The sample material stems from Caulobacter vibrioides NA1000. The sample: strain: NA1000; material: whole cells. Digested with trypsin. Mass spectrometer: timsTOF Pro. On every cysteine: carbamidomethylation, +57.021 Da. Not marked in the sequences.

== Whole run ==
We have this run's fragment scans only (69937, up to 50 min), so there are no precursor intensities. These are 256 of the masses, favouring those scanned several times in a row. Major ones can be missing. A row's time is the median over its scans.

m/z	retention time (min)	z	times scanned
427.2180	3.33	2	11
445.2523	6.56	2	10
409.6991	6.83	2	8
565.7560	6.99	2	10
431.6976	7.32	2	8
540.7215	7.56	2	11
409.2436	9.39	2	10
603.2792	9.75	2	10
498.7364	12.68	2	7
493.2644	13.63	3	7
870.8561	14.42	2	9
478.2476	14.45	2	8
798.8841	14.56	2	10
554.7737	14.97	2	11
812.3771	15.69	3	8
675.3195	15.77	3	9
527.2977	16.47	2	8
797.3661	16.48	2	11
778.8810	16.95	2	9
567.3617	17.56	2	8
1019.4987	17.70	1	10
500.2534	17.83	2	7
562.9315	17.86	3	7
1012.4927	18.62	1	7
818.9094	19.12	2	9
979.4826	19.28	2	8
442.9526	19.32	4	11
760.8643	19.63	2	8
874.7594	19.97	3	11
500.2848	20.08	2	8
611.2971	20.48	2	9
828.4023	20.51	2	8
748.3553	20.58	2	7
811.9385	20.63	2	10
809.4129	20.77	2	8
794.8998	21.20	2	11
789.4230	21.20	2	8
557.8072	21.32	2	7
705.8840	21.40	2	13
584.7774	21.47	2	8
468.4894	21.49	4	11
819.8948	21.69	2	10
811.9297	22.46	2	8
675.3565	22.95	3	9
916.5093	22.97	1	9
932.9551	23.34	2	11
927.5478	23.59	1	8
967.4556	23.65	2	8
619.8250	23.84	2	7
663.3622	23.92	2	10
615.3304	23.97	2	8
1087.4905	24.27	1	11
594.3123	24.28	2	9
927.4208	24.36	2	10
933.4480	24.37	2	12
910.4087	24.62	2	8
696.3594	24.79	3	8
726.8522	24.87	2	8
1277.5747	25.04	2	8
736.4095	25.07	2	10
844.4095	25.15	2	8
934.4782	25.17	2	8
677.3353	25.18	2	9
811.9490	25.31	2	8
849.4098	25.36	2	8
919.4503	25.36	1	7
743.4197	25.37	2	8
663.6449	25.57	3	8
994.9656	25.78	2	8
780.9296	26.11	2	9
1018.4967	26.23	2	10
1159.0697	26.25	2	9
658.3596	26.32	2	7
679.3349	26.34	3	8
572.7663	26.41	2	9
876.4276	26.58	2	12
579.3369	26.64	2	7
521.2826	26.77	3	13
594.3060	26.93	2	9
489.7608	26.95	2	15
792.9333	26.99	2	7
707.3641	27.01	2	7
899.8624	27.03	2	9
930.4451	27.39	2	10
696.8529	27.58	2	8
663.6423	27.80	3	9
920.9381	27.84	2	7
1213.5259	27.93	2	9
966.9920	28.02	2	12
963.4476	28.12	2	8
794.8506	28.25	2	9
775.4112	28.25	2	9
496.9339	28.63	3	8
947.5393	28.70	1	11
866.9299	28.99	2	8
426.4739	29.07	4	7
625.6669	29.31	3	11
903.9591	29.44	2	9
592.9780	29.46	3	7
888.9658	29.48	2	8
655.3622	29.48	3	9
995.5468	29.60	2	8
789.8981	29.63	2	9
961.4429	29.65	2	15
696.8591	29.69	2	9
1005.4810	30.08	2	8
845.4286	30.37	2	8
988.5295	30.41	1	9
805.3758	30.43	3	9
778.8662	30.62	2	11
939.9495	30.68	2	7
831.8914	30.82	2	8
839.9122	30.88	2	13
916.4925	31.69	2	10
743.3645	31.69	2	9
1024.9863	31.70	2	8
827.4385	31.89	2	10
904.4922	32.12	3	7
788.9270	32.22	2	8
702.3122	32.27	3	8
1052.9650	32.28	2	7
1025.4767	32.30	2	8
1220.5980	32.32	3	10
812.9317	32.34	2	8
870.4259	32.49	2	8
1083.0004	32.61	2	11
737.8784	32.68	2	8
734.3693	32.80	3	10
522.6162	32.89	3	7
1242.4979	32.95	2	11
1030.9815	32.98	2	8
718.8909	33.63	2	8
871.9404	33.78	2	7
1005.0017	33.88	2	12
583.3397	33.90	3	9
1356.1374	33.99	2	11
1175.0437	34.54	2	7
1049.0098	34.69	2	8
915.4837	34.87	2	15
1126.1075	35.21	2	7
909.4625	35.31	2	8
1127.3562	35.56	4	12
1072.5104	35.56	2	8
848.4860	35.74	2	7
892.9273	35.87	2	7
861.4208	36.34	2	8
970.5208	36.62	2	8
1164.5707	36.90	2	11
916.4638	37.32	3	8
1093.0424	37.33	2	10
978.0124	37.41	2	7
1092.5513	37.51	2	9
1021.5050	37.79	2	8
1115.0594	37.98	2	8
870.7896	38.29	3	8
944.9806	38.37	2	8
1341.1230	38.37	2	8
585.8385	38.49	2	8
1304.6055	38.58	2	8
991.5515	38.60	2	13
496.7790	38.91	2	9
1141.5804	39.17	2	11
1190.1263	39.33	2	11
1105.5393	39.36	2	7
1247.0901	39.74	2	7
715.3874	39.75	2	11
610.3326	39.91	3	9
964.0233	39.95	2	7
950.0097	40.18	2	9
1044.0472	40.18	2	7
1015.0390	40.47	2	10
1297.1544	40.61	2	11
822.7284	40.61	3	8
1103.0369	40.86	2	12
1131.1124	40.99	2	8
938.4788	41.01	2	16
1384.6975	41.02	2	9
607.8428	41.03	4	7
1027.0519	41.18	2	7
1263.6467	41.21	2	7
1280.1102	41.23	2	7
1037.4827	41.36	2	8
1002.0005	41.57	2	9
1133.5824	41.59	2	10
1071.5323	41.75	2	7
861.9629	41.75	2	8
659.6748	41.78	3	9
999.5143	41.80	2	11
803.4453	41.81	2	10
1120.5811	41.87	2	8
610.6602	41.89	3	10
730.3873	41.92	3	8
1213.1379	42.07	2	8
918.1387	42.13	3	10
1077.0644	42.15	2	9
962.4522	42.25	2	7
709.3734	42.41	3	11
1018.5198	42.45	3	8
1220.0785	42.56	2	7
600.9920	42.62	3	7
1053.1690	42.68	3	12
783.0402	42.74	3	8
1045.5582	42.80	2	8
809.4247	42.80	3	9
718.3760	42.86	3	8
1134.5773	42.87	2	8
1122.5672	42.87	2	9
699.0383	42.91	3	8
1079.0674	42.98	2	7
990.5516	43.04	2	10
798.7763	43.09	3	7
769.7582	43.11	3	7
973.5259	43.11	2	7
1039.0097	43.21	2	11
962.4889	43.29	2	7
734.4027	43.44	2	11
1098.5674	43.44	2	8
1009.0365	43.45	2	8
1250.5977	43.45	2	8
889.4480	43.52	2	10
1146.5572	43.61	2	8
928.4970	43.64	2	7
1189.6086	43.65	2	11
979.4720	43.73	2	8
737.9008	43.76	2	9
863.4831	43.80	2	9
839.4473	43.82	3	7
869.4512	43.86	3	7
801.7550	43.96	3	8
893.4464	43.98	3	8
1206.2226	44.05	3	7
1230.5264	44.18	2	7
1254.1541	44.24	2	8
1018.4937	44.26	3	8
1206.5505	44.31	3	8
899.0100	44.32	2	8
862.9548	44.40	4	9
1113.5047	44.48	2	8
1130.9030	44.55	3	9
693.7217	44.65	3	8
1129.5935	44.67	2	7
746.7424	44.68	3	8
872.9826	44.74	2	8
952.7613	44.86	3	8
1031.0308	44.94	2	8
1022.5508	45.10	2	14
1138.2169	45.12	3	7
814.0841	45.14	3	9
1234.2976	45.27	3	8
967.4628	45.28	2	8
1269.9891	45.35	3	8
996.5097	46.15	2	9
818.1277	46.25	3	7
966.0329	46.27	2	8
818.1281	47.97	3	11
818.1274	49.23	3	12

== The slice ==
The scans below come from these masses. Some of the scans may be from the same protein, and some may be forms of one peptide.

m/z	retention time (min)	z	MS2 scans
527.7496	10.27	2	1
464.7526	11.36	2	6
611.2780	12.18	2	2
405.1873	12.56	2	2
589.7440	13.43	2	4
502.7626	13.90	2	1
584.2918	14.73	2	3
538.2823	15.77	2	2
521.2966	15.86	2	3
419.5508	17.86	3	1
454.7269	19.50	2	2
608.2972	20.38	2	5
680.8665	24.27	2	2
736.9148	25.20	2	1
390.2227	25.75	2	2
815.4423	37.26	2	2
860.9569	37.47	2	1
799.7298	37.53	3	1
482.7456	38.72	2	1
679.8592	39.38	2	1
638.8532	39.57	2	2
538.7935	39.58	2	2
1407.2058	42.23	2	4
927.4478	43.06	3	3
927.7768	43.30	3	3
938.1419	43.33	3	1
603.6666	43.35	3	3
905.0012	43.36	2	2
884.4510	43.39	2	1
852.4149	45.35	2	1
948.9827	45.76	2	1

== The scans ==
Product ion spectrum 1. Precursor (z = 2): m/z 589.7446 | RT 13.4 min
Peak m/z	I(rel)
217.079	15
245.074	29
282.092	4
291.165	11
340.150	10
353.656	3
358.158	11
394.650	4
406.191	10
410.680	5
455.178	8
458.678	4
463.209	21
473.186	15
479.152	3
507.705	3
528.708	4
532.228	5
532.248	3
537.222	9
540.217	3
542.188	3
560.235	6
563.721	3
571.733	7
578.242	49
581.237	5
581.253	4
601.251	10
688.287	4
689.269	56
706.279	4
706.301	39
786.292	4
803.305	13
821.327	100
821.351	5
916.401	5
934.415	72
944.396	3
Matches:
1) DELDQN(deam)GDGSK, 0.99
From: Glycosyltransferase (CCNA_00466, A0A0H3C5G9)
Marked peaks: 821.327: y8, 934.415: y9, 689.269: y7-NH3, 578.242: y6, 706.301: y7, 245.074: b2, 463.209: y5, 217.079: a2, 473.186: b4, 803.305: y8-H2O, 358.158: b3, 291.165: y3, 340.150: b3-H2O, 601.251: b5, 406.191: y4, 455.178: b4-H2O, 560.235: y6-H2O, 581.237: p-NH3²⁺, 916.401: y9-H2O, 532.228: y10²⁺, 688.287: y7-H2O, 353.656: y7²⁺

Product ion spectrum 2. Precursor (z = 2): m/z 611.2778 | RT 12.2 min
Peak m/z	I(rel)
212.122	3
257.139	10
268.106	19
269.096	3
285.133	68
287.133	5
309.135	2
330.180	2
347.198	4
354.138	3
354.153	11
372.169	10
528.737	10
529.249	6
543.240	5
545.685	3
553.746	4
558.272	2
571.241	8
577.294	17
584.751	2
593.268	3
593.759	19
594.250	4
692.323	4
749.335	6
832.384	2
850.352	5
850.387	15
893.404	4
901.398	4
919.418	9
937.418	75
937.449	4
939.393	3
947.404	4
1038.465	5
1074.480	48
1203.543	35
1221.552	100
Matches:
1) FHSTGDTETAR, 0.99
From: Glycosyltransferase (CCNA_00466, A0A0H3C5G9)
Marked peaks: 1221.552: p, 937.418: y9, 285.133: b2, 1074.480: y10, 577.294: y5, 850.387: y8, 354.153: b3-H2O, 257.139: a2, 528.737: y10-H2O²⁺, 372.169: b3, 919.418: y9-H2O, 749.335: y7, 692.323: y6, 347.198: y3, 832.384: y8-H2O, 330.180: y3-NH3

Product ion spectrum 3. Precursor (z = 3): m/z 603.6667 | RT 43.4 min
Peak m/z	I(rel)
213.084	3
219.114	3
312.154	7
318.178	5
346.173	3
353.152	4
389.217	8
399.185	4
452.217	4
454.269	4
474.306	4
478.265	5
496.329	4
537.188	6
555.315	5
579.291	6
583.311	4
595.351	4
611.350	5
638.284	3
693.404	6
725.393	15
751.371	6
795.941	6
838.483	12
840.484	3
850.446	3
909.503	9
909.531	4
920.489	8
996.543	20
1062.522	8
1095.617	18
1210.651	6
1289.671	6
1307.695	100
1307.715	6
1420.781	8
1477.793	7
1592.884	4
Matches:
1) AFLGLPDVSALNDHLVK, 0.99
From: Uncharacterized protein (CCNA_03873, A0A0H3CDE0)
Marked peaks: 1307.695: y12, 996.543: y9, 1095.617: y10, 725.393: y6, 838.483: y7, 909.503: y8, 389.217: b4, 1420.781: y13, 312.154: int PDV, 1477.793: y14, 1210.651: y11, 795.941: y15²⁺, 1289.671: y12-H2O, 611.350: y5, 399.185: int PDVS, 496.329: y4, 583.311: int PDVSAL, 219.114: b2

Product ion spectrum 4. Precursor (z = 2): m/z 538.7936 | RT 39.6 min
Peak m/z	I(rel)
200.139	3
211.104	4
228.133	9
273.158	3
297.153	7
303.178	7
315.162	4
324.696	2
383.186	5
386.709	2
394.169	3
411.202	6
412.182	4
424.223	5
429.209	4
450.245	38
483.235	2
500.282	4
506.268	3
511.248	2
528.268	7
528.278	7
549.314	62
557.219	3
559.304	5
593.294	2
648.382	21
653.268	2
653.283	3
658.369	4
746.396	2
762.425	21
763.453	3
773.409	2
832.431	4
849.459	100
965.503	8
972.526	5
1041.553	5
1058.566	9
Matches:
1) NLSNVVFAGR, 0.99
From: Glycosyltransferase (CCNA_00466, A0A0H3C5G9)
Marked peaks: 849.459: y8, 549.314: y5, 450.245: y4, 648.382: y6, 762.425: y7, 228.133: b2, 528.278: b5, 303.178: y3, 297.153: b3-H2O, 411.202: b4-H2O, 500.282: a5, 429.209: b4, 832.431: y8-NH3, 412.182: b4-NH3, 315.162: b3, 200.139: a2, 511.248: b5-NH3, 324.696: y6²⁺

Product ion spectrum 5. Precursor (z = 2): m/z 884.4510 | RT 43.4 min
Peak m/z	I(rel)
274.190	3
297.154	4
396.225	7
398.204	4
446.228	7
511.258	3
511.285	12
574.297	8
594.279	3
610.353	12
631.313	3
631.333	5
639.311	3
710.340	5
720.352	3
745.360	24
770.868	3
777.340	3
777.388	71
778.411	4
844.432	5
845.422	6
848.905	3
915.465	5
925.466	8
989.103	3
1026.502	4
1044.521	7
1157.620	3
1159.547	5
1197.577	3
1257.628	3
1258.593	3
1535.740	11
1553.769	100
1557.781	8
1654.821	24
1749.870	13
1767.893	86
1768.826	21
Matches:
1) ITPAQVDQAVNGGAGVDR, 0.99
From: Glycosyltransferase (CCNA_00466, A0A0H3C5G9)
Marked peaks: 1553.769: y16, 1767.893: p, 777.388: y16²⁺, 1654.821: y17, 745.360: y8, 511.285: b5, 610.353: b6, 1535.740: y16-H2O, 574.297: y6, 446.228: y4, 396.225: int PAQV, 844.432: y9, 915.465: y10, 398.204: int TPAQ, 297.154: int PAQ, 1026.502: y11-NH3, 631.313: y7, 1257.628: y13, 720.352: y15-NH3²⁺, 639.311: int PAQVDQ

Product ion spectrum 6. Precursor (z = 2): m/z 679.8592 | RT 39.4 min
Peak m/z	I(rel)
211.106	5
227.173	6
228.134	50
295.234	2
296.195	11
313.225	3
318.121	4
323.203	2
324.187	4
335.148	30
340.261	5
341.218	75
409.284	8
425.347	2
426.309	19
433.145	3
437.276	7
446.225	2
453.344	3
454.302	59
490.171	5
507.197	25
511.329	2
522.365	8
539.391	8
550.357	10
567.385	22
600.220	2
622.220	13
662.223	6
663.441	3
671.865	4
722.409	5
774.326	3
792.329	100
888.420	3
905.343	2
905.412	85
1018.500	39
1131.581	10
Matches:
1) LNIIIIGDGDCR, 0.98
From: Glycosyltransferase (CCNA_00466, A0A0H3C5G9)
Marked peaks: 792.329: y7, 905.412: y8, 341.218: b3, 454.302: b4, 228.134: b2, 1018.500: y9, 335.148: y2, 507.197: y4, 567.385: b5, 426.309: a4, 622.220: y5, 550.357: b5-NH3, 1131.581: y10, 539.391: a5, 437.276: b4-NH3, 662.223: y6-NH3, 227.173: int II, 340.261: int III, 211.106: b2-NH3, 490.171: y4-NH3, 318.121: y2-NH3, 313.225: a3, 663.441: b6-NH3, 433.145: y3-NH3, 774.326: y7-H2O, 453.344: int IIII

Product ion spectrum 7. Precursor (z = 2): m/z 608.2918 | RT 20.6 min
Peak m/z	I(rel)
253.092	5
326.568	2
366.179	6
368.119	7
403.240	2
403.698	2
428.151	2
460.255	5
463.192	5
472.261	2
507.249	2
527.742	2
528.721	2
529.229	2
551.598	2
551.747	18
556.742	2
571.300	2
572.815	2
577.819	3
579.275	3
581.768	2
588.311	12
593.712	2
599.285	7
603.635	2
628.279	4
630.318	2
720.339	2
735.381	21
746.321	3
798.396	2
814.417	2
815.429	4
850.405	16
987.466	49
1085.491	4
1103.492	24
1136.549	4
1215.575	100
Matches:
1) IDHDFQGVER, 0.99
From: Single domain receiver protein CleB (cleB, A0A0H3C7W7)
Marked peaks: 1215.575: p, 987.466: y8, 735.381: y6, 551.747: y9²⁺, 850.405: y7, 588.311: y5, 368.119: int DHD, 599.285: p-H2O²⁺, 366.179: b3, 463.192: b4-H2O, 460.255: y4, 253.092: int DH, 628.279: b5

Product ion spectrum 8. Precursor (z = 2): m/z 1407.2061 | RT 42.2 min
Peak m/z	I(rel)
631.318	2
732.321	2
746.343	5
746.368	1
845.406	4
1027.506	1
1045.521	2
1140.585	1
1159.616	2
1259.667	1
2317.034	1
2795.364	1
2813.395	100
Matches:
1) YNPDIEITVITPAQVDQAVN(deam)GGAGVDR, 0.55
2) other, 0.45
From: Glycosyltransferase (CCNA_00466, A0A0H3C5G9), if the peptide is right
Marked peaks: 2813.395: p, 746.343: y8, 845.406: b7, 631.318: y7, 1045.521: b9, 732.321: b6, 1027.506: b9-H2O

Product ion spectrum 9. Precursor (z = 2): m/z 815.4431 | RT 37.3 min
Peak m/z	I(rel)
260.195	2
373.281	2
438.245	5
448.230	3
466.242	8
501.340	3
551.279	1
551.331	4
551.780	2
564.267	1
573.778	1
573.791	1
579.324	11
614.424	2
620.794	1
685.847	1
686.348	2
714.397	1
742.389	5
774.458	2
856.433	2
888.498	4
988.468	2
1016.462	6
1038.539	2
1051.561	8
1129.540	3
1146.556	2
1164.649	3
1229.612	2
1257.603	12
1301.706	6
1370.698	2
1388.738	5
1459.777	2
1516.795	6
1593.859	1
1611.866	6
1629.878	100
Matches:
1) IGASHLYNCLQLLK, 0.99
From: Glycosyltransferase (CCNA_00466, A0A0H3C5G9)
Marked peaks: 1629.878: p, 1257.603: b11, 579.324: b6, 1051.561: y8, 466.242: b5, 1301.706: y10, 1516.795: y13, 1016.462: b9, 438.245: a5, 1388.738: y11, 742.389: b7, 888.498: y7, 551.331: a6, 1164.649: y9, 448.230: b5-H2O, 1129.540: b10, 501.340: y4, 373.281: y3, 774.458: y6, 1459.777: y12, 260.195: y2, 856.433: b8, 1229.612: a11, 1370.698: b12, 686.348: b12²⁺ M+1, 614.424: y5, 988.468: a9, 685.847: b12²⁺, 714.397: a7, 620.794: b11-NH3²⁺

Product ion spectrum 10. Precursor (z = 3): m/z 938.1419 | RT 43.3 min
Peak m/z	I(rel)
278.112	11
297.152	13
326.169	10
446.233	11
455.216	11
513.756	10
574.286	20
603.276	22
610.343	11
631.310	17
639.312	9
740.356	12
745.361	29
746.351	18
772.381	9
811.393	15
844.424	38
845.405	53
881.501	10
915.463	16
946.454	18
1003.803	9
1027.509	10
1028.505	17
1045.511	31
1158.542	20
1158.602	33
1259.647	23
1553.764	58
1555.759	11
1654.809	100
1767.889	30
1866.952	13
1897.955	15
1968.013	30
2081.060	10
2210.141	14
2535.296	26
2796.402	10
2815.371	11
Relative to scan 5, the neutral mass is about 1044.52 Da heavier. Shared peaks include that scan's y4, y6, y7, y8, y9, y10, y16 and y17.
Matches:
1) YNPDIEITVITPAQVDQAVNGGAGVDR, 0.99
From: Glycosyltransferase (CCNA_00466, A0A0H3C5G9)
Marked peaks: 1654.809: y17, 1553.764: y16, 845.405: b7, 844.424: y9, 1158.602: b10, 1045.511: b9, 1968.013: y20, 1767.889: y18, 745.361: y8, 2535.296: y25, 1259.647: b11, 603.276: b5, 574.286: y6, 1158.542: y12, 946.454: b8, 1028.505: b9-NH3, 631.310: y7, 915.463: y10, 1897.955: b17, 2210.141: y22, 1866.952: y19, 446.233: y4, 278.112: b2, 2081.060: y21, 513.756: y11-NH3²⁺, 1027.509: b9-H2O, 326.169: int PDI, 639.312: int PAQVDQ

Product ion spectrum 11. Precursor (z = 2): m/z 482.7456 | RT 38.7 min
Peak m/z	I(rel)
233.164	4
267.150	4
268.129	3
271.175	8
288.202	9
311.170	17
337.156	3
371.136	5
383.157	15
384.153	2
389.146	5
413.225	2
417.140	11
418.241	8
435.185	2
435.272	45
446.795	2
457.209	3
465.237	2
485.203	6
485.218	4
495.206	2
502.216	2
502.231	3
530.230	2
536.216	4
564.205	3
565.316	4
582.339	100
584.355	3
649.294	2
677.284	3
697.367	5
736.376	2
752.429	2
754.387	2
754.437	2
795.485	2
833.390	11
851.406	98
Matches:
1) LD(-h2o)GDFFLR, 0.90
From: Glycosyltransferase (CCNA_00466, A0A0H3C5G9)
Marked peaks: 582.339: y4, 851.406: y7, 435.272: y3, 383.157: b4, 417.140: int D(-h2o)GDF, 833.390: y7-H2O, 288.202: y2, 271.175: y2-NH3, 418.241: y3-NH3, 697.367: y5, 565.316: y4-NH3, 268.129: b3, 502.231: a5, 736.376: y6-H2O, 530.230: b5, 754.387: y6

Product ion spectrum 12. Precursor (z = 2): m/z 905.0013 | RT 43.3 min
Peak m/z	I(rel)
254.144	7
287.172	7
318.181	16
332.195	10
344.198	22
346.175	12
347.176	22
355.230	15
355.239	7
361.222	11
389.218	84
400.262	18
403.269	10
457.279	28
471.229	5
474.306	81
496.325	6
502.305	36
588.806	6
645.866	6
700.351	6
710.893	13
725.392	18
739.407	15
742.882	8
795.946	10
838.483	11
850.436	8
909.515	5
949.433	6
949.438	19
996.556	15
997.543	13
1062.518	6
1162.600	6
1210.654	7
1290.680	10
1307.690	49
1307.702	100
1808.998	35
The same neutral mass as scan 3, at another charge and at about the same time. Recurring here: that scan's y4, y6, y7, y8, y9, y11, y12 and y15²⁺.
Matches:
1) AFLGLPDVSALNDHLVK, 0.99
From: Uncharacterized protein (CCNA_03873, A0A0H3CDE0)
Marked peaks: 389.218: b4, 474.306: a5, 1307.690: y12, 502.305: b5, 1808.998: p, 725.392: y6, 318.181: int FLG, 996.556: y9, 739.407: y14²⁺, 710.893: y13²⁺, 361.222: a4, 838.483: y7, 795.946: y15²⁺, 332.195: b3, 1290.680: y12-NH3, 1210.654: y11, 496.325: y4, 909.515: y8

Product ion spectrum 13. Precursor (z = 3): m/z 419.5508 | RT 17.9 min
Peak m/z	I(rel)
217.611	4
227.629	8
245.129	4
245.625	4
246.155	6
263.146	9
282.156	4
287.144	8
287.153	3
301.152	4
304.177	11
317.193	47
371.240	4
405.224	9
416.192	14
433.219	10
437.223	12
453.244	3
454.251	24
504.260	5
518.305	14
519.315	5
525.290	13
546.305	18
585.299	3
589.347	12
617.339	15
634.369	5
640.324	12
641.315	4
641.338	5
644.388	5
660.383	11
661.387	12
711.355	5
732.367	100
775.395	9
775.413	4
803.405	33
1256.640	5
Matches:
1) FRELADAHAAR, 0.90
From: Oxacillin resistance-associated protein fmtC (CCNA_02127, A0A0H3C9V2)
Marked peaks: 732.367: b6, 317.193: y3, 803.405: b7, 454.251: y4, 546.305: b4, 617.339: b5, 416.192: b3-NH3, 518.305: a4, 525.290: y5, 589.347: a5, 437.223: y4-NH3, 304.177: b2, 433.219: b3, 405.224: a3, 263.146: y5²⁺, 227.629: y4²⁺, 246.155: y2, 711.355: y7, 775.413: a7, 287.153: b2-NH3

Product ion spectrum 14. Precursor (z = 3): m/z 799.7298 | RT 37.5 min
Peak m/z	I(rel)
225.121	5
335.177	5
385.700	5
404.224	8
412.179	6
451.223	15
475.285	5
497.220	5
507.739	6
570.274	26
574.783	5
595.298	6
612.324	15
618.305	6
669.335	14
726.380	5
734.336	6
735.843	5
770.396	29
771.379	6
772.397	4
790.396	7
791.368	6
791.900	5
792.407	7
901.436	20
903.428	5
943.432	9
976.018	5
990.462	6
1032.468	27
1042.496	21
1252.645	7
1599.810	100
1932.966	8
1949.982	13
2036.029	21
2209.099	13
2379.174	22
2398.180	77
Matches:
1) TSTASPNHFVPIIMMTGHATQR, 0.99
From: Single domain receiver protein CleB (cleB, A0A0H3C7W7)
Marked peaks: 770.396: y7, 1032.468: y9, 570.274: b11²⁺, 1042.496: b10, 901.436: y8, 451.223: y8²⁺, 612.324: y5, 669.335: y6, 1949.982: y17, 2209.099: y20, 943.432: b9, 404.224: y3, 1932.966: y17-NH3, 1252.645: b12, 792.407: y14-H2O²⁺, 595.298: y5-NH3, 507.739: y9-H2O²⁺, 618.305: b12-NH3²⁺, 335.177: y6²⁺, 385.700: y7²⁺

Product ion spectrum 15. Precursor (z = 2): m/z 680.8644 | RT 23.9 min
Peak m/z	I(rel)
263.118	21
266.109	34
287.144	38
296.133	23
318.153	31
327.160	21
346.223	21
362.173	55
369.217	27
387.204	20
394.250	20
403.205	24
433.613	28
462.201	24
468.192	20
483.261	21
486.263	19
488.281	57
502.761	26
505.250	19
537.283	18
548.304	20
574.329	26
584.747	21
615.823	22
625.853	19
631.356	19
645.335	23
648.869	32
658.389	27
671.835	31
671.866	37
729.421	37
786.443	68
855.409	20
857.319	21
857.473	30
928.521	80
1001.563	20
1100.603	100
Matches:
1) LM(ox)TAAAGAAVGGAGVK, 0.99
From: Uncharacterized protein (CCNA_03873, A0A0H3CDE0)
Marked peaks: 1100.603: y14, 928.521: y12, 786.443: y10, 488.281: y6, 362.173: b3, 729.421: y9, 648.869: p-CH4SO²⁺, 857.473: y11, 658.389: y8

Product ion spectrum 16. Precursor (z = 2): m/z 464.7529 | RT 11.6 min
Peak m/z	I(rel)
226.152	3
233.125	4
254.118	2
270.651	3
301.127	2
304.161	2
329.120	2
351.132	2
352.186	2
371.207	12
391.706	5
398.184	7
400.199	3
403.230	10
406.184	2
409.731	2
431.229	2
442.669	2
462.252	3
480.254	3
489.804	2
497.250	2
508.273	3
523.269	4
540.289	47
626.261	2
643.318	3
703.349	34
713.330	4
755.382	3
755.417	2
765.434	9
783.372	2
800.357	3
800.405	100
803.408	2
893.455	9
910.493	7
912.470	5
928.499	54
Matches:
1) KPYHVER, 0.98
From: Glycosyltransferase (CCNA_00466, A0A0H3C5G9)
Marked peaks: 800.405: y6, 928.499: p, 540.289: y4, 703.349: y5, 371.207: b3-H2O, 403.230: y3, 398.184: int PYH, 391.706: y6-H2O²⁺, 523.269: y4-NH3, 226.152: b2, 400.199: int YHV, 270.651: y4²⁺, 508.273: b4-H2O, 352.186: y5²⁺, 497.250: int PYHV, 304.161: y2, 783.372: y6-NH3, 301.127: int YH

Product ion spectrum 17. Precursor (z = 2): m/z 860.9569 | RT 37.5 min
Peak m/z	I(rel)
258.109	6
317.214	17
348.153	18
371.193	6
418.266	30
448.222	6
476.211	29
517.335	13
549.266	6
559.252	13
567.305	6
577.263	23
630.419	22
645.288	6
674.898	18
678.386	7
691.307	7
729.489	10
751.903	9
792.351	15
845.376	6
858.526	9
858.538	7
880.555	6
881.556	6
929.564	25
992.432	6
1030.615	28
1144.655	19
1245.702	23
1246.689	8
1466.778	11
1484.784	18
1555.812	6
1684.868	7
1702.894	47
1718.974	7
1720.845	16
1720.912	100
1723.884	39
Matches: none found

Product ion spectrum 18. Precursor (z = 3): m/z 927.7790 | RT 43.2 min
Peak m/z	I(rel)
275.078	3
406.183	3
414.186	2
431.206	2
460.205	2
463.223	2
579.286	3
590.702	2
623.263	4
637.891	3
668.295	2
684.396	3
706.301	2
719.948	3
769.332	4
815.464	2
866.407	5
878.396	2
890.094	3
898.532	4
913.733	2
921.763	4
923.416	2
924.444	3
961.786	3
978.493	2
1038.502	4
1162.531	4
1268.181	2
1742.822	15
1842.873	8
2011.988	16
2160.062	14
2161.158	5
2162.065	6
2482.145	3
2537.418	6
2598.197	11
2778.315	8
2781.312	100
Matches:
1) LANCYFGIVPNVVRDELDQN(deam)GDGSK, 0.80
2) LANCYFGIVPNVVRDELDQ(deam)NGDGSK, 0.05
3) other, 0.15
Same sequence; the site is what is uncertain.
From: Glycosyltransferase (CCNA_00466, A0A0H3C5G9)
Marked peaks under the best match: 2781.312: p, 2160.062: y20, 1842.873: y17, 866.407: y23³⁺, 769.332: b6, 921.763: p-H2O³⁺, 1038.502: b9, 924.444: b16²⁺, 706.301: y7, 463.223: y5, 978.493: y18²⁺

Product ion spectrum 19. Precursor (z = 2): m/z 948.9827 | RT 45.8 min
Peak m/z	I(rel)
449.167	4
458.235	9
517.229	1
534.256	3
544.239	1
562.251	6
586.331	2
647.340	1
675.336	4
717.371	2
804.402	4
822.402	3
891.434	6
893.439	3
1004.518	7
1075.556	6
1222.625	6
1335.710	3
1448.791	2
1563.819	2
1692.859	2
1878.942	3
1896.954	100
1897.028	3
Matches:
1) GFEDLLFALSSMKPADR, 0.99
From: Glycosyltransferase (CCNA_00466, A0A0H3C5G9)
Marked peaks: 1896.954: p, 458.235: y4, 1004.518: y9, 1222.625: y11, 562.251: b5, 891.434: y8, 1075.556: y10, 675.336: b6, 804.402: y7, 449.167: b4, 1335.710: y12, 893.439: b8, 822.402: b7, 534.256: a5, 586.331: y5, 1448.791: y13, 717.371: y6, 1692.859: y15, 1563.819: y14, 544.239: b5-H2O, 647.340: a6

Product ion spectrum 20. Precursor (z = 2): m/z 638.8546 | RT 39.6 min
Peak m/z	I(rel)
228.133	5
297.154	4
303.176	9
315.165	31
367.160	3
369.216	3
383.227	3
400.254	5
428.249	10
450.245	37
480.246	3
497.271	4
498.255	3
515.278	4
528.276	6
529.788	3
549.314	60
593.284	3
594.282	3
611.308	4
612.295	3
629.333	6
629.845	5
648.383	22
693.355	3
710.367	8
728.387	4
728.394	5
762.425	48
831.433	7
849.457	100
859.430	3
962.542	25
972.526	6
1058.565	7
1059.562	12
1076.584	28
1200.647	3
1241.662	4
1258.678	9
Against scan 4, this peptide measures about 200.12 Da heavier. Shared peaks include scan 4's y3, y4, y5, y6, y7 and y8. Shifted by that mass: scan 4's b2 to 428.249 (b4 here), b3 to 515.278 (b5 here), b5 to 728.394 (b7 here).
Matches:
1) SLNLSNVVFAGR, 0.99
From: Glycosyltransferase (CCNA_00466, A0A0H3C5G9)
Marked peaks: 849.457: y8, 549.314: y5, 762.425: y7, 450.245: y4, 315.165: b3, 1076.584: y10, 962.542: y9, 648.383: y6, 1059.562: y10-NH3, 428.249: b4, 303.176: y3, 1058.565: y10-H2O, 400.254: a4, 728.394: b7, 629.845: p-H2O²⁺, 228.133: int LN, 611.308: b6-H2O, 497.271: b5-H2O, 515.278: b5, 297.154: b3-H2O, 529.788: y10-H2O²⁺, 612.295: b6-NH3, 498.255: b5-NH3

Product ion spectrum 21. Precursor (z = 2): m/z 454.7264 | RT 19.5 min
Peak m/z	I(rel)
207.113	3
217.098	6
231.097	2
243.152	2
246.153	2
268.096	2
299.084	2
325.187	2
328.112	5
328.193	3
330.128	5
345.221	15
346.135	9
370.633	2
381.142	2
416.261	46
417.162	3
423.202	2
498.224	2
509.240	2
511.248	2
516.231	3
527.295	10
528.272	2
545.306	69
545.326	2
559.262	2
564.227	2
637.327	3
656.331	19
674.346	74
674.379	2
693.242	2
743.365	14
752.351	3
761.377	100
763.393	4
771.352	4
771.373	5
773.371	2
Matches:
1) FSEEAVAR, 0.99
From: Glycosyltransferase (CCNA_00466, A0A0H3C5G9)
Marked peaks: 761.377: y7, 674.346: y6, 545.306: y5, 416.261: y4, 656.331: y6-H2O, 345.221: y3, 743.365: y7-H2O, 527.295: y5-H2O, 346.135: b3-H2O, 217.098: b2-H2O, 330.128: int EEA, 207.113: a2, 328.193: y3-NH3, 417.162: int SEEA, 564.227: b5, 528.272: y5-NH3, 246.153: y2

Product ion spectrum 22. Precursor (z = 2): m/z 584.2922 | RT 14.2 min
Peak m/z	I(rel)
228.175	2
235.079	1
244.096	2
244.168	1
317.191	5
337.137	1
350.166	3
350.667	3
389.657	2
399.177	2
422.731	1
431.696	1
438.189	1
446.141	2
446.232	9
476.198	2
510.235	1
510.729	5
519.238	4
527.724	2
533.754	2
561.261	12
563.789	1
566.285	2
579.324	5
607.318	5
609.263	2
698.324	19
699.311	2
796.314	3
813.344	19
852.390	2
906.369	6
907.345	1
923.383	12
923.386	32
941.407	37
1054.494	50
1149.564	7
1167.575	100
Matches:
1) ILQDHDEAAR, 0.99
From: Oxacillin resistance-associated protein fmtC (CCNA_02127, A0A0H3C9V2)
Marked peaks: 1167.575: p, 1054.494: y9, 941.407: y8, 923.386: y8-H2O, 813.344: y7, 698.324: y6, 561.261: y5, 446.232: y4, 317.191: y3, 607.318: b5, 579.324: a5, 519.238: y9-NH3²⁺, 796.314: y7-NH3

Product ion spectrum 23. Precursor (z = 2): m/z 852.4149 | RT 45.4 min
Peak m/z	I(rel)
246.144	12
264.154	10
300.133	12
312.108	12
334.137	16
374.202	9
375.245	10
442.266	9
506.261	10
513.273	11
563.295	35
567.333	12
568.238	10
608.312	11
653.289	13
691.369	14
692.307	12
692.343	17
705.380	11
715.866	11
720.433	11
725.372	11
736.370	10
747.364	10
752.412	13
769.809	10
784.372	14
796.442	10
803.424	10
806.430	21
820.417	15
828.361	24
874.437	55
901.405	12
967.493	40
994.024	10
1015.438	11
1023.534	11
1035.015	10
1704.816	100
Matches:
1) FEGLSM(ox)FAIEGMLSR, 0.90
From: Glycosyltransferase (CCNA_00466, A0A0H3C5G9)
Marked peaks: 563.295: y5, 828.361: b7, 692.343: y6, 334.137: b3, 820.417: p-CH4SO²⁺, 1023.534: y9

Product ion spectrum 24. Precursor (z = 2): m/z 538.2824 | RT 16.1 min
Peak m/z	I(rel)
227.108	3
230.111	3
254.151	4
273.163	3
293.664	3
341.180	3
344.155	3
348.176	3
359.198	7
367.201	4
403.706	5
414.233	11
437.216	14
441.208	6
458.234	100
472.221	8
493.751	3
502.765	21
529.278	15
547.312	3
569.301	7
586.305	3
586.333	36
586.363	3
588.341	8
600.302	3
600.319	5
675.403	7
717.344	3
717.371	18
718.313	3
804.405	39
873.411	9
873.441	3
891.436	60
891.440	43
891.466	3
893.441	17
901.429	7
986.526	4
Compared with scan 19, this peptide measures about 821.40 Da lighter. Recurring here: that scan's y4, y5, y6, y7 and y8.
Matches:
1) ALSSMKPADR, 0.99
From: Glycosyltransferase (CCNA_00466, A0A0H3C5G9)
Marked peaks: 458.234: y4, 891.436: y8, 804.405: y7, 586.333: y5, 502.765: y9²⁺, 717.371: y6, 529.278: p-H2O²⁺, 437.216: y8-H2O²⁺, 873.411: y8-H2O, 472.221: b5-H2O, 359.198: b4, 569.301: y5-NH3, 901.429: b9, 441.208: y4-NH3, 600.319: b6-H2O, 254.151: b3-H2O, 986.526: y9-H2O, 344.155: y3-NH3, 341.180: b4-H2O, 293.664: y5²⁺, 493.751: y9-H2O²⁺

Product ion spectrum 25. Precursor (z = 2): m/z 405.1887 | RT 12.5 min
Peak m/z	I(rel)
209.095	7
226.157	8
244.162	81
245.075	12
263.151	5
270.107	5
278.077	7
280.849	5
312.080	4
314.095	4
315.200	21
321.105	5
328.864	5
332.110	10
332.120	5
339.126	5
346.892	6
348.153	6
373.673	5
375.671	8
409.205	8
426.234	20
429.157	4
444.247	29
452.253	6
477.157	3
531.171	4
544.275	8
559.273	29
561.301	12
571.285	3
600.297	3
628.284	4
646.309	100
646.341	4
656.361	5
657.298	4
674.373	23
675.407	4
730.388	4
Matches:
1) YSDEAPK, 0.99
From: Oxacillin resistance-associated protein fmtC (CCNA_02127, A0A0H3C9V2)
Marked peaks: 646.309: y6, 244.162: y2, 444.247: y4, 559.273: y5, 315.200: y3, 426.234: y4-H2O, 332.110: int SDE, 226.157: y2-H2O, 628.284: y6-H2O, 477.157: b4-H2O

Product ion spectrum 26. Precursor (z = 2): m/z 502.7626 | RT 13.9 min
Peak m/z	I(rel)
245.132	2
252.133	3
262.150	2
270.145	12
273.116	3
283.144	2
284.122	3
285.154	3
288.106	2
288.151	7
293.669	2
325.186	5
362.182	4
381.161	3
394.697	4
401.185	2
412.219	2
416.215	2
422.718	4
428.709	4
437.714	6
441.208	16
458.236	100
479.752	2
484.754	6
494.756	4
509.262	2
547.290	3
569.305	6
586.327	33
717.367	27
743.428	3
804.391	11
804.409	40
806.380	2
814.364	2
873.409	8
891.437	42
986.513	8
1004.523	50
Relative to scan 24, this peptide measures about 71.04 Da lighter. The peaks in common include scan 24's y4, y5, y5²⁺, y6, y7 and y8. Shifted by that mass: scan 24's b4 to 288.151 (b3 here).
Matches:
1) LSSMKPADR, 0.99
From: Glycosyltransferase (CCNA_00466, A0A0H3C5G9)
Marked peaks: 458.236: y4, 1004.523: p, 891.437: y8, 804.409: y7, 586.327: y5, 717.367: y6, 441.208: y4-NH3, 270.145: b3-H2O, 873.409: y8-H2O, 288.151: b3, 569.305: y5-NH3, 437.714: y8-NH3²⁺, 285.154: y5-NH3²⁺, 547.290: b5, 284.122: int PAD, 273.116: y2-NH3, 412.219: int KPAD, 401.185: b4-H2O, 293.669: y5²⁺

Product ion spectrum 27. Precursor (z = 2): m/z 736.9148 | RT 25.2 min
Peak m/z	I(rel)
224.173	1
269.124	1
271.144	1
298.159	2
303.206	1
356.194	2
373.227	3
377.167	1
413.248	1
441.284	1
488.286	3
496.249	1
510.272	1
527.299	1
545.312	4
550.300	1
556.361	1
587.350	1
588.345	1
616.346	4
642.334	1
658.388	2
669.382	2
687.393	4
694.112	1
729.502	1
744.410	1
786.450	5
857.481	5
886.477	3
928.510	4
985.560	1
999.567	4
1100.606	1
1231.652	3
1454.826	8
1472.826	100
Compared with scan 15, this peptide measures about 112.10 Da heavier. Shared peaks include scan 15's y6, y8, y10, y11, y12 and y14.
Matches:
1) KLMTAAAGAAVGGAGVK, 0.99
From: Uncharacterized protein (CCNA_03873, A0A0H3CDE0)
Marked peaks: 1472.826: p, 786.450: y10, 857.481: y11, 999.567: y13, 616.346: b6, 687.393: b7, 545.312: b5, 928.510: y12, 1231.652: y15, 886.477: b10, 488.286: y6, 373.227: b3, 669.382: b7-H2O, 658.388: y8, 356.194: b3-NH3, 303.206: y3, 587.350: y7, 224.173: b2-H2O, 1100.606: y14, 744.410: b8, 985.560: b11, 527.299: b5-H2O, 550.300: b13²⁺

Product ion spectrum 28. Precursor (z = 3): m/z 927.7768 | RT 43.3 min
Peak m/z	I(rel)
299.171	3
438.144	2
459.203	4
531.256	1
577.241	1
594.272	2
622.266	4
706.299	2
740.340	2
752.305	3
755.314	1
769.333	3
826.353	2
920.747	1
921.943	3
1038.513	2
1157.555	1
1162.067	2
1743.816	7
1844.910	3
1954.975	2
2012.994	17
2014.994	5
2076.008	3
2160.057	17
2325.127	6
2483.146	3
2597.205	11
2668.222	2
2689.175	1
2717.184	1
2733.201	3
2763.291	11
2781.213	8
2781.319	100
Matches:
1) LANCYFGIVPNVVRDELDQN(deam)GDGSK, 0.80
2) LANCYFGIVPNVVRDELDQ(deam)NGDGSK, 0.10
Same sequence; the site is what is uncertain.
From: Glycosyltransferase (CCNA_00466, A0A0H3C5G9)
Marked peaks under the best match: 2781.319: p, 2012.994: y19, 2160.057: y20, 2597.205: y23, 1743.816: y16, 622.266: b5, 459.203: b4, 2483.146: y22, 2076.008: b18, 299.171: b3, 752.305: b6-NH3, 769.333: b6, 921.943: y17²⁺, 1038.513: b9, 706.299: y7, 1162.067: y21²⁺, 826.353: b7, 2668.222: y24, 594.272: a5, 438.144: int NCY

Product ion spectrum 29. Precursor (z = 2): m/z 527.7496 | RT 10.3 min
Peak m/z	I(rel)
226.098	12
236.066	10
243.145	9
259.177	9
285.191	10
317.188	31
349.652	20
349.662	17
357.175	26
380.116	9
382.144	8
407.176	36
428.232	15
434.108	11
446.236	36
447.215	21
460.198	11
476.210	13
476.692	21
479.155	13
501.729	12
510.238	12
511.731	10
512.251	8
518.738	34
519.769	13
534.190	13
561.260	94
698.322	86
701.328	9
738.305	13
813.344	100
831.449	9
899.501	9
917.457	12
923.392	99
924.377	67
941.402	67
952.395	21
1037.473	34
Relative to scan 22, this peptide measures about 113.09 Da lighter. Shared peaks include scan 22's y3, y4, y5, y6, y7 and y8.
Matches:
1) LQDHDEAAR, 0.99
From: Oxacillin resistance-associated protein fmtC (CCNA_02127, A0A0H3C9V2)
Marked peaks: 813.344: y7, 923.392: y8-H2O, 561.260: y5, 698.322: y6, 941.402: y8, 924.377: y8-NH3, 407.176: y7²⁺, 446.236: y4, 518.738: p-H2O²⁺, 317.188: y3, 357.175: b3, 349.662: y6²⁺, 738.305: b6

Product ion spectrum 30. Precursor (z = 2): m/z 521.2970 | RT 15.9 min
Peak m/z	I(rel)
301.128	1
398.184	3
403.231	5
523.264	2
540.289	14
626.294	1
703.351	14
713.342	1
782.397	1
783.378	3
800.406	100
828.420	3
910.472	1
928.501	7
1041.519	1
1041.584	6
Against scan 16, this peptide measures about 113.09 Da heavier. Recurring here: that scan's y3, y4, y5 and y6.
Matches:
1) LKPYHVER, 0.99
From: Glycosyltransferase (CCNA_00466, A0A0H3C5G9)
Marked peaks: 800.406: y6, 540.289: y4, 703.351: y5, 928.501: y7, 1041.584: p, 403.231: y3, 783.378: y6-NH3, 398.184: int PYH, 523.264: y4-NH3, 626.294: int PYHVE, 301.128: int YH, 782.397: y6-H2O

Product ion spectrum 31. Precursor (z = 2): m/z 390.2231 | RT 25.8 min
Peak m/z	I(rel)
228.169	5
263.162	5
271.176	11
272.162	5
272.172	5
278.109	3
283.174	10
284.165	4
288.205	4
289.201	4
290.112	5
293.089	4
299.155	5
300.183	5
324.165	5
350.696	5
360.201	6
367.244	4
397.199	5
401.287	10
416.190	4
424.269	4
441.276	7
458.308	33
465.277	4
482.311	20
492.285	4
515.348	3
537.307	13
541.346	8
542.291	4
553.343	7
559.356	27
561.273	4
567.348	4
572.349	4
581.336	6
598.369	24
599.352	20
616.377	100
Matches:
1) YGTGLLR, 0.99
From: Glycosyltransferase (CCNA_00466, A0A0H3C5G9)
Marked peaks: 616.377: y6, 458.308: y4, 559.356: y5, 598.369: y6-H2O, 599.352: y6-NH3, 271.176: y2-NH3, 401.287: y3, 541.346: y5-H2O, 300.183: y6-NH3²⁺, 272.162: int TGL, 288.205: y2

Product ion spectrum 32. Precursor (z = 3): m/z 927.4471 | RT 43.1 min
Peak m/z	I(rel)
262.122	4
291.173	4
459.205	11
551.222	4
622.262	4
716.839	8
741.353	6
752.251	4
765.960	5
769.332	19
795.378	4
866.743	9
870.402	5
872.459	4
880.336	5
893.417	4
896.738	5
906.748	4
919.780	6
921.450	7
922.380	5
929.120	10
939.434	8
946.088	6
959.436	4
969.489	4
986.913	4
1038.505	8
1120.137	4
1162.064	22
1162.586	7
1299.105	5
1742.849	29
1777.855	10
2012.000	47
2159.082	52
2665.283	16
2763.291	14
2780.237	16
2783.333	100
Matches:
1) LANCYFGIVPNVVRDELDQNGDGSK, 0.90
From: Glycosyltransferase (CCNA_00466, A0A0H3C5G9)
Marked peaks: 2159.082: y20, 2012.000: y19, 1742.849: y16, 769.332: b6, 459.205: b4, 1038.505: b9, 939.434: b8, 716.839: y13²⁺, 921.450: y17²⁺, 969.489: y18-NH3²⁺, 622.262: b5

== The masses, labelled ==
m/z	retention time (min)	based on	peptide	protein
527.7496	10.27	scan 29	LQDHDEAAR	Oxacillin resistance-associated protein fmtC (A0A0H3C9V2)
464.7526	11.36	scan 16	KPYHVER	Glycosyltransferase (A0A0H3C5G9)
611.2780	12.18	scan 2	FHSTGDTETAR	Glycosyltransferase (A0A0H3C5G9)
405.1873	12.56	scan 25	YSDEAPK	Oxacillin resistance-associated protein fmtC (A0A0H3C9V2)
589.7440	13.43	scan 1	DELDQN(deam)GDGSK	Glycosyltransferase (A0A0H3C5G9)
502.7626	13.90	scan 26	LSSMKPADR	Glycosyltransferase (A0A0H3C5G9)
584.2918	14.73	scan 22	ILQDHDEAAR	Oxacillin resistance-associated protein fmtC (A0A0H3C9V2)
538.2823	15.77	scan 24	ALSSMKPADR	Glycosyltransferase (A0A0H3C5G9)
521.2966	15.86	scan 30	LKPYHVER	Glycosyltransferase (A0A0H3C5G9)
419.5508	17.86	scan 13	FRELADAHAAR	Oxacillin resistance-associated protein fmtC (A0A0H3C9V2)
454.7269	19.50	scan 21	FSEEAVAR	Glycosyltransferase (A0A0H3C5G9)
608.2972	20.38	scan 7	IDHDFQGVER	cleB
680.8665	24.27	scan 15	LM(ox)TAAAGAAVGGAGVK	Uncharacterized protein (A0A0H3CDE0)
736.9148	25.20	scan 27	KLMTAAAGAAVGGAGVK	Uncharacterized protein (A0A0H3CDE0)
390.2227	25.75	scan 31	YGTGLLR	Glycosyltransferase (A0A0H3C5G9)
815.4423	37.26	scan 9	IGASHLYNCLQLLK	Glycosyltransferase (A0A0H3C5G9)
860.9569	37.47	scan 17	no label	-
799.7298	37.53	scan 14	TSTASPNHFVPIIMMTGHATQR	cleB
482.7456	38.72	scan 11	LD(-h2o)GDFFLR	Glycosyltransferase (A0A0H3C5G9)
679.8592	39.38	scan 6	LNIIIIGDGDCR	Glycosyltransferase (A0A0H3C5G9)
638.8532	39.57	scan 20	SLNLSNVVFAGR	Glycosyltransferase (A0A0H3C5G9)
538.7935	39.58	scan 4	NLSNVVFAGR	Glycosyltransferase (A0A0H3C5G9)
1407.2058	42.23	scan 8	YNPDIEITVITPAQVDQAVN(deam)GGAGVDR (uncertain)	Glycosyltransferase (A0A0H3C5G9), if the peptide is right
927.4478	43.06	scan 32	LANCYFGIVPNVVRDELDQNGDGSK	Glycosyltransferase (A0A0H3C5G9)
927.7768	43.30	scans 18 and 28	LANCYFGIVPNVVRDELDQN(deam)GDGSK (site uncertain)	Glycosyltransferase (A0A0H3C5G9)
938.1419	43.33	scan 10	YNPDIEITVITPAQVDQAVNGGAGVDR	Glycosyltransferase (A0A0H3C5G9)
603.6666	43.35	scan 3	AFLGLPDVSALNDHLVK	Uncharacterized protein (A0A0H3CDE0)
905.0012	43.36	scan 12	AFLGLPDVSALNDHLVK	Uncharacterized protein (A0A0H3CDE0)
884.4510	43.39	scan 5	ITPAQVDQAVNGGAGVDR	Glycosyltransferase (A0A0H3C5G9)
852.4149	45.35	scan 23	FEGLSM(ox)FAIEGMLSR	Glycosyltransferase (A0A0H3C5G9)
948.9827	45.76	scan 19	GFEDLLFALSSMKPADR	Glycosyltransferase (A0A0H3C5G9)

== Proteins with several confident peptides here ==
- Scans 1, 2, 4, 5, 6, 9, 10, 11, 16, 18, 19, 20, 21, 23, 24, 26, 28, 30, 31 and 32: 18 peptides of Glycosyltransferase (CCNA_00466, A0A0H3C5G9). These scans cover residues 31-57, 63-70, 74-81, 137-154, 195-219, 245-261, 264-275, 284-295, 317-331 and 391-412 of its 414 residues. Scan 8 may belong here too.
- Scans 3, 12, 15 and 27: 3 peptides of Uncharacterized protein (CCNA_03873, A0A0H3CDE0). These scans cover residues 16-32 and 67-83 of its 85 residues.
- Scans 7 and 14: 2 peptides of Single domain receiver protein CleB (cleB, A0A0H3C7W7). These scans cover residues 77-98 and 150-159 of its 184 residues.
- Scans 13, 22, 25 and 29: 4 peptides of Oxacillin resistance-associated protein fmtC (CCNA_02127, A0A0H3C9V2). These scans cover residues 171-180, 283-293 and 431-437 of its 553 residues.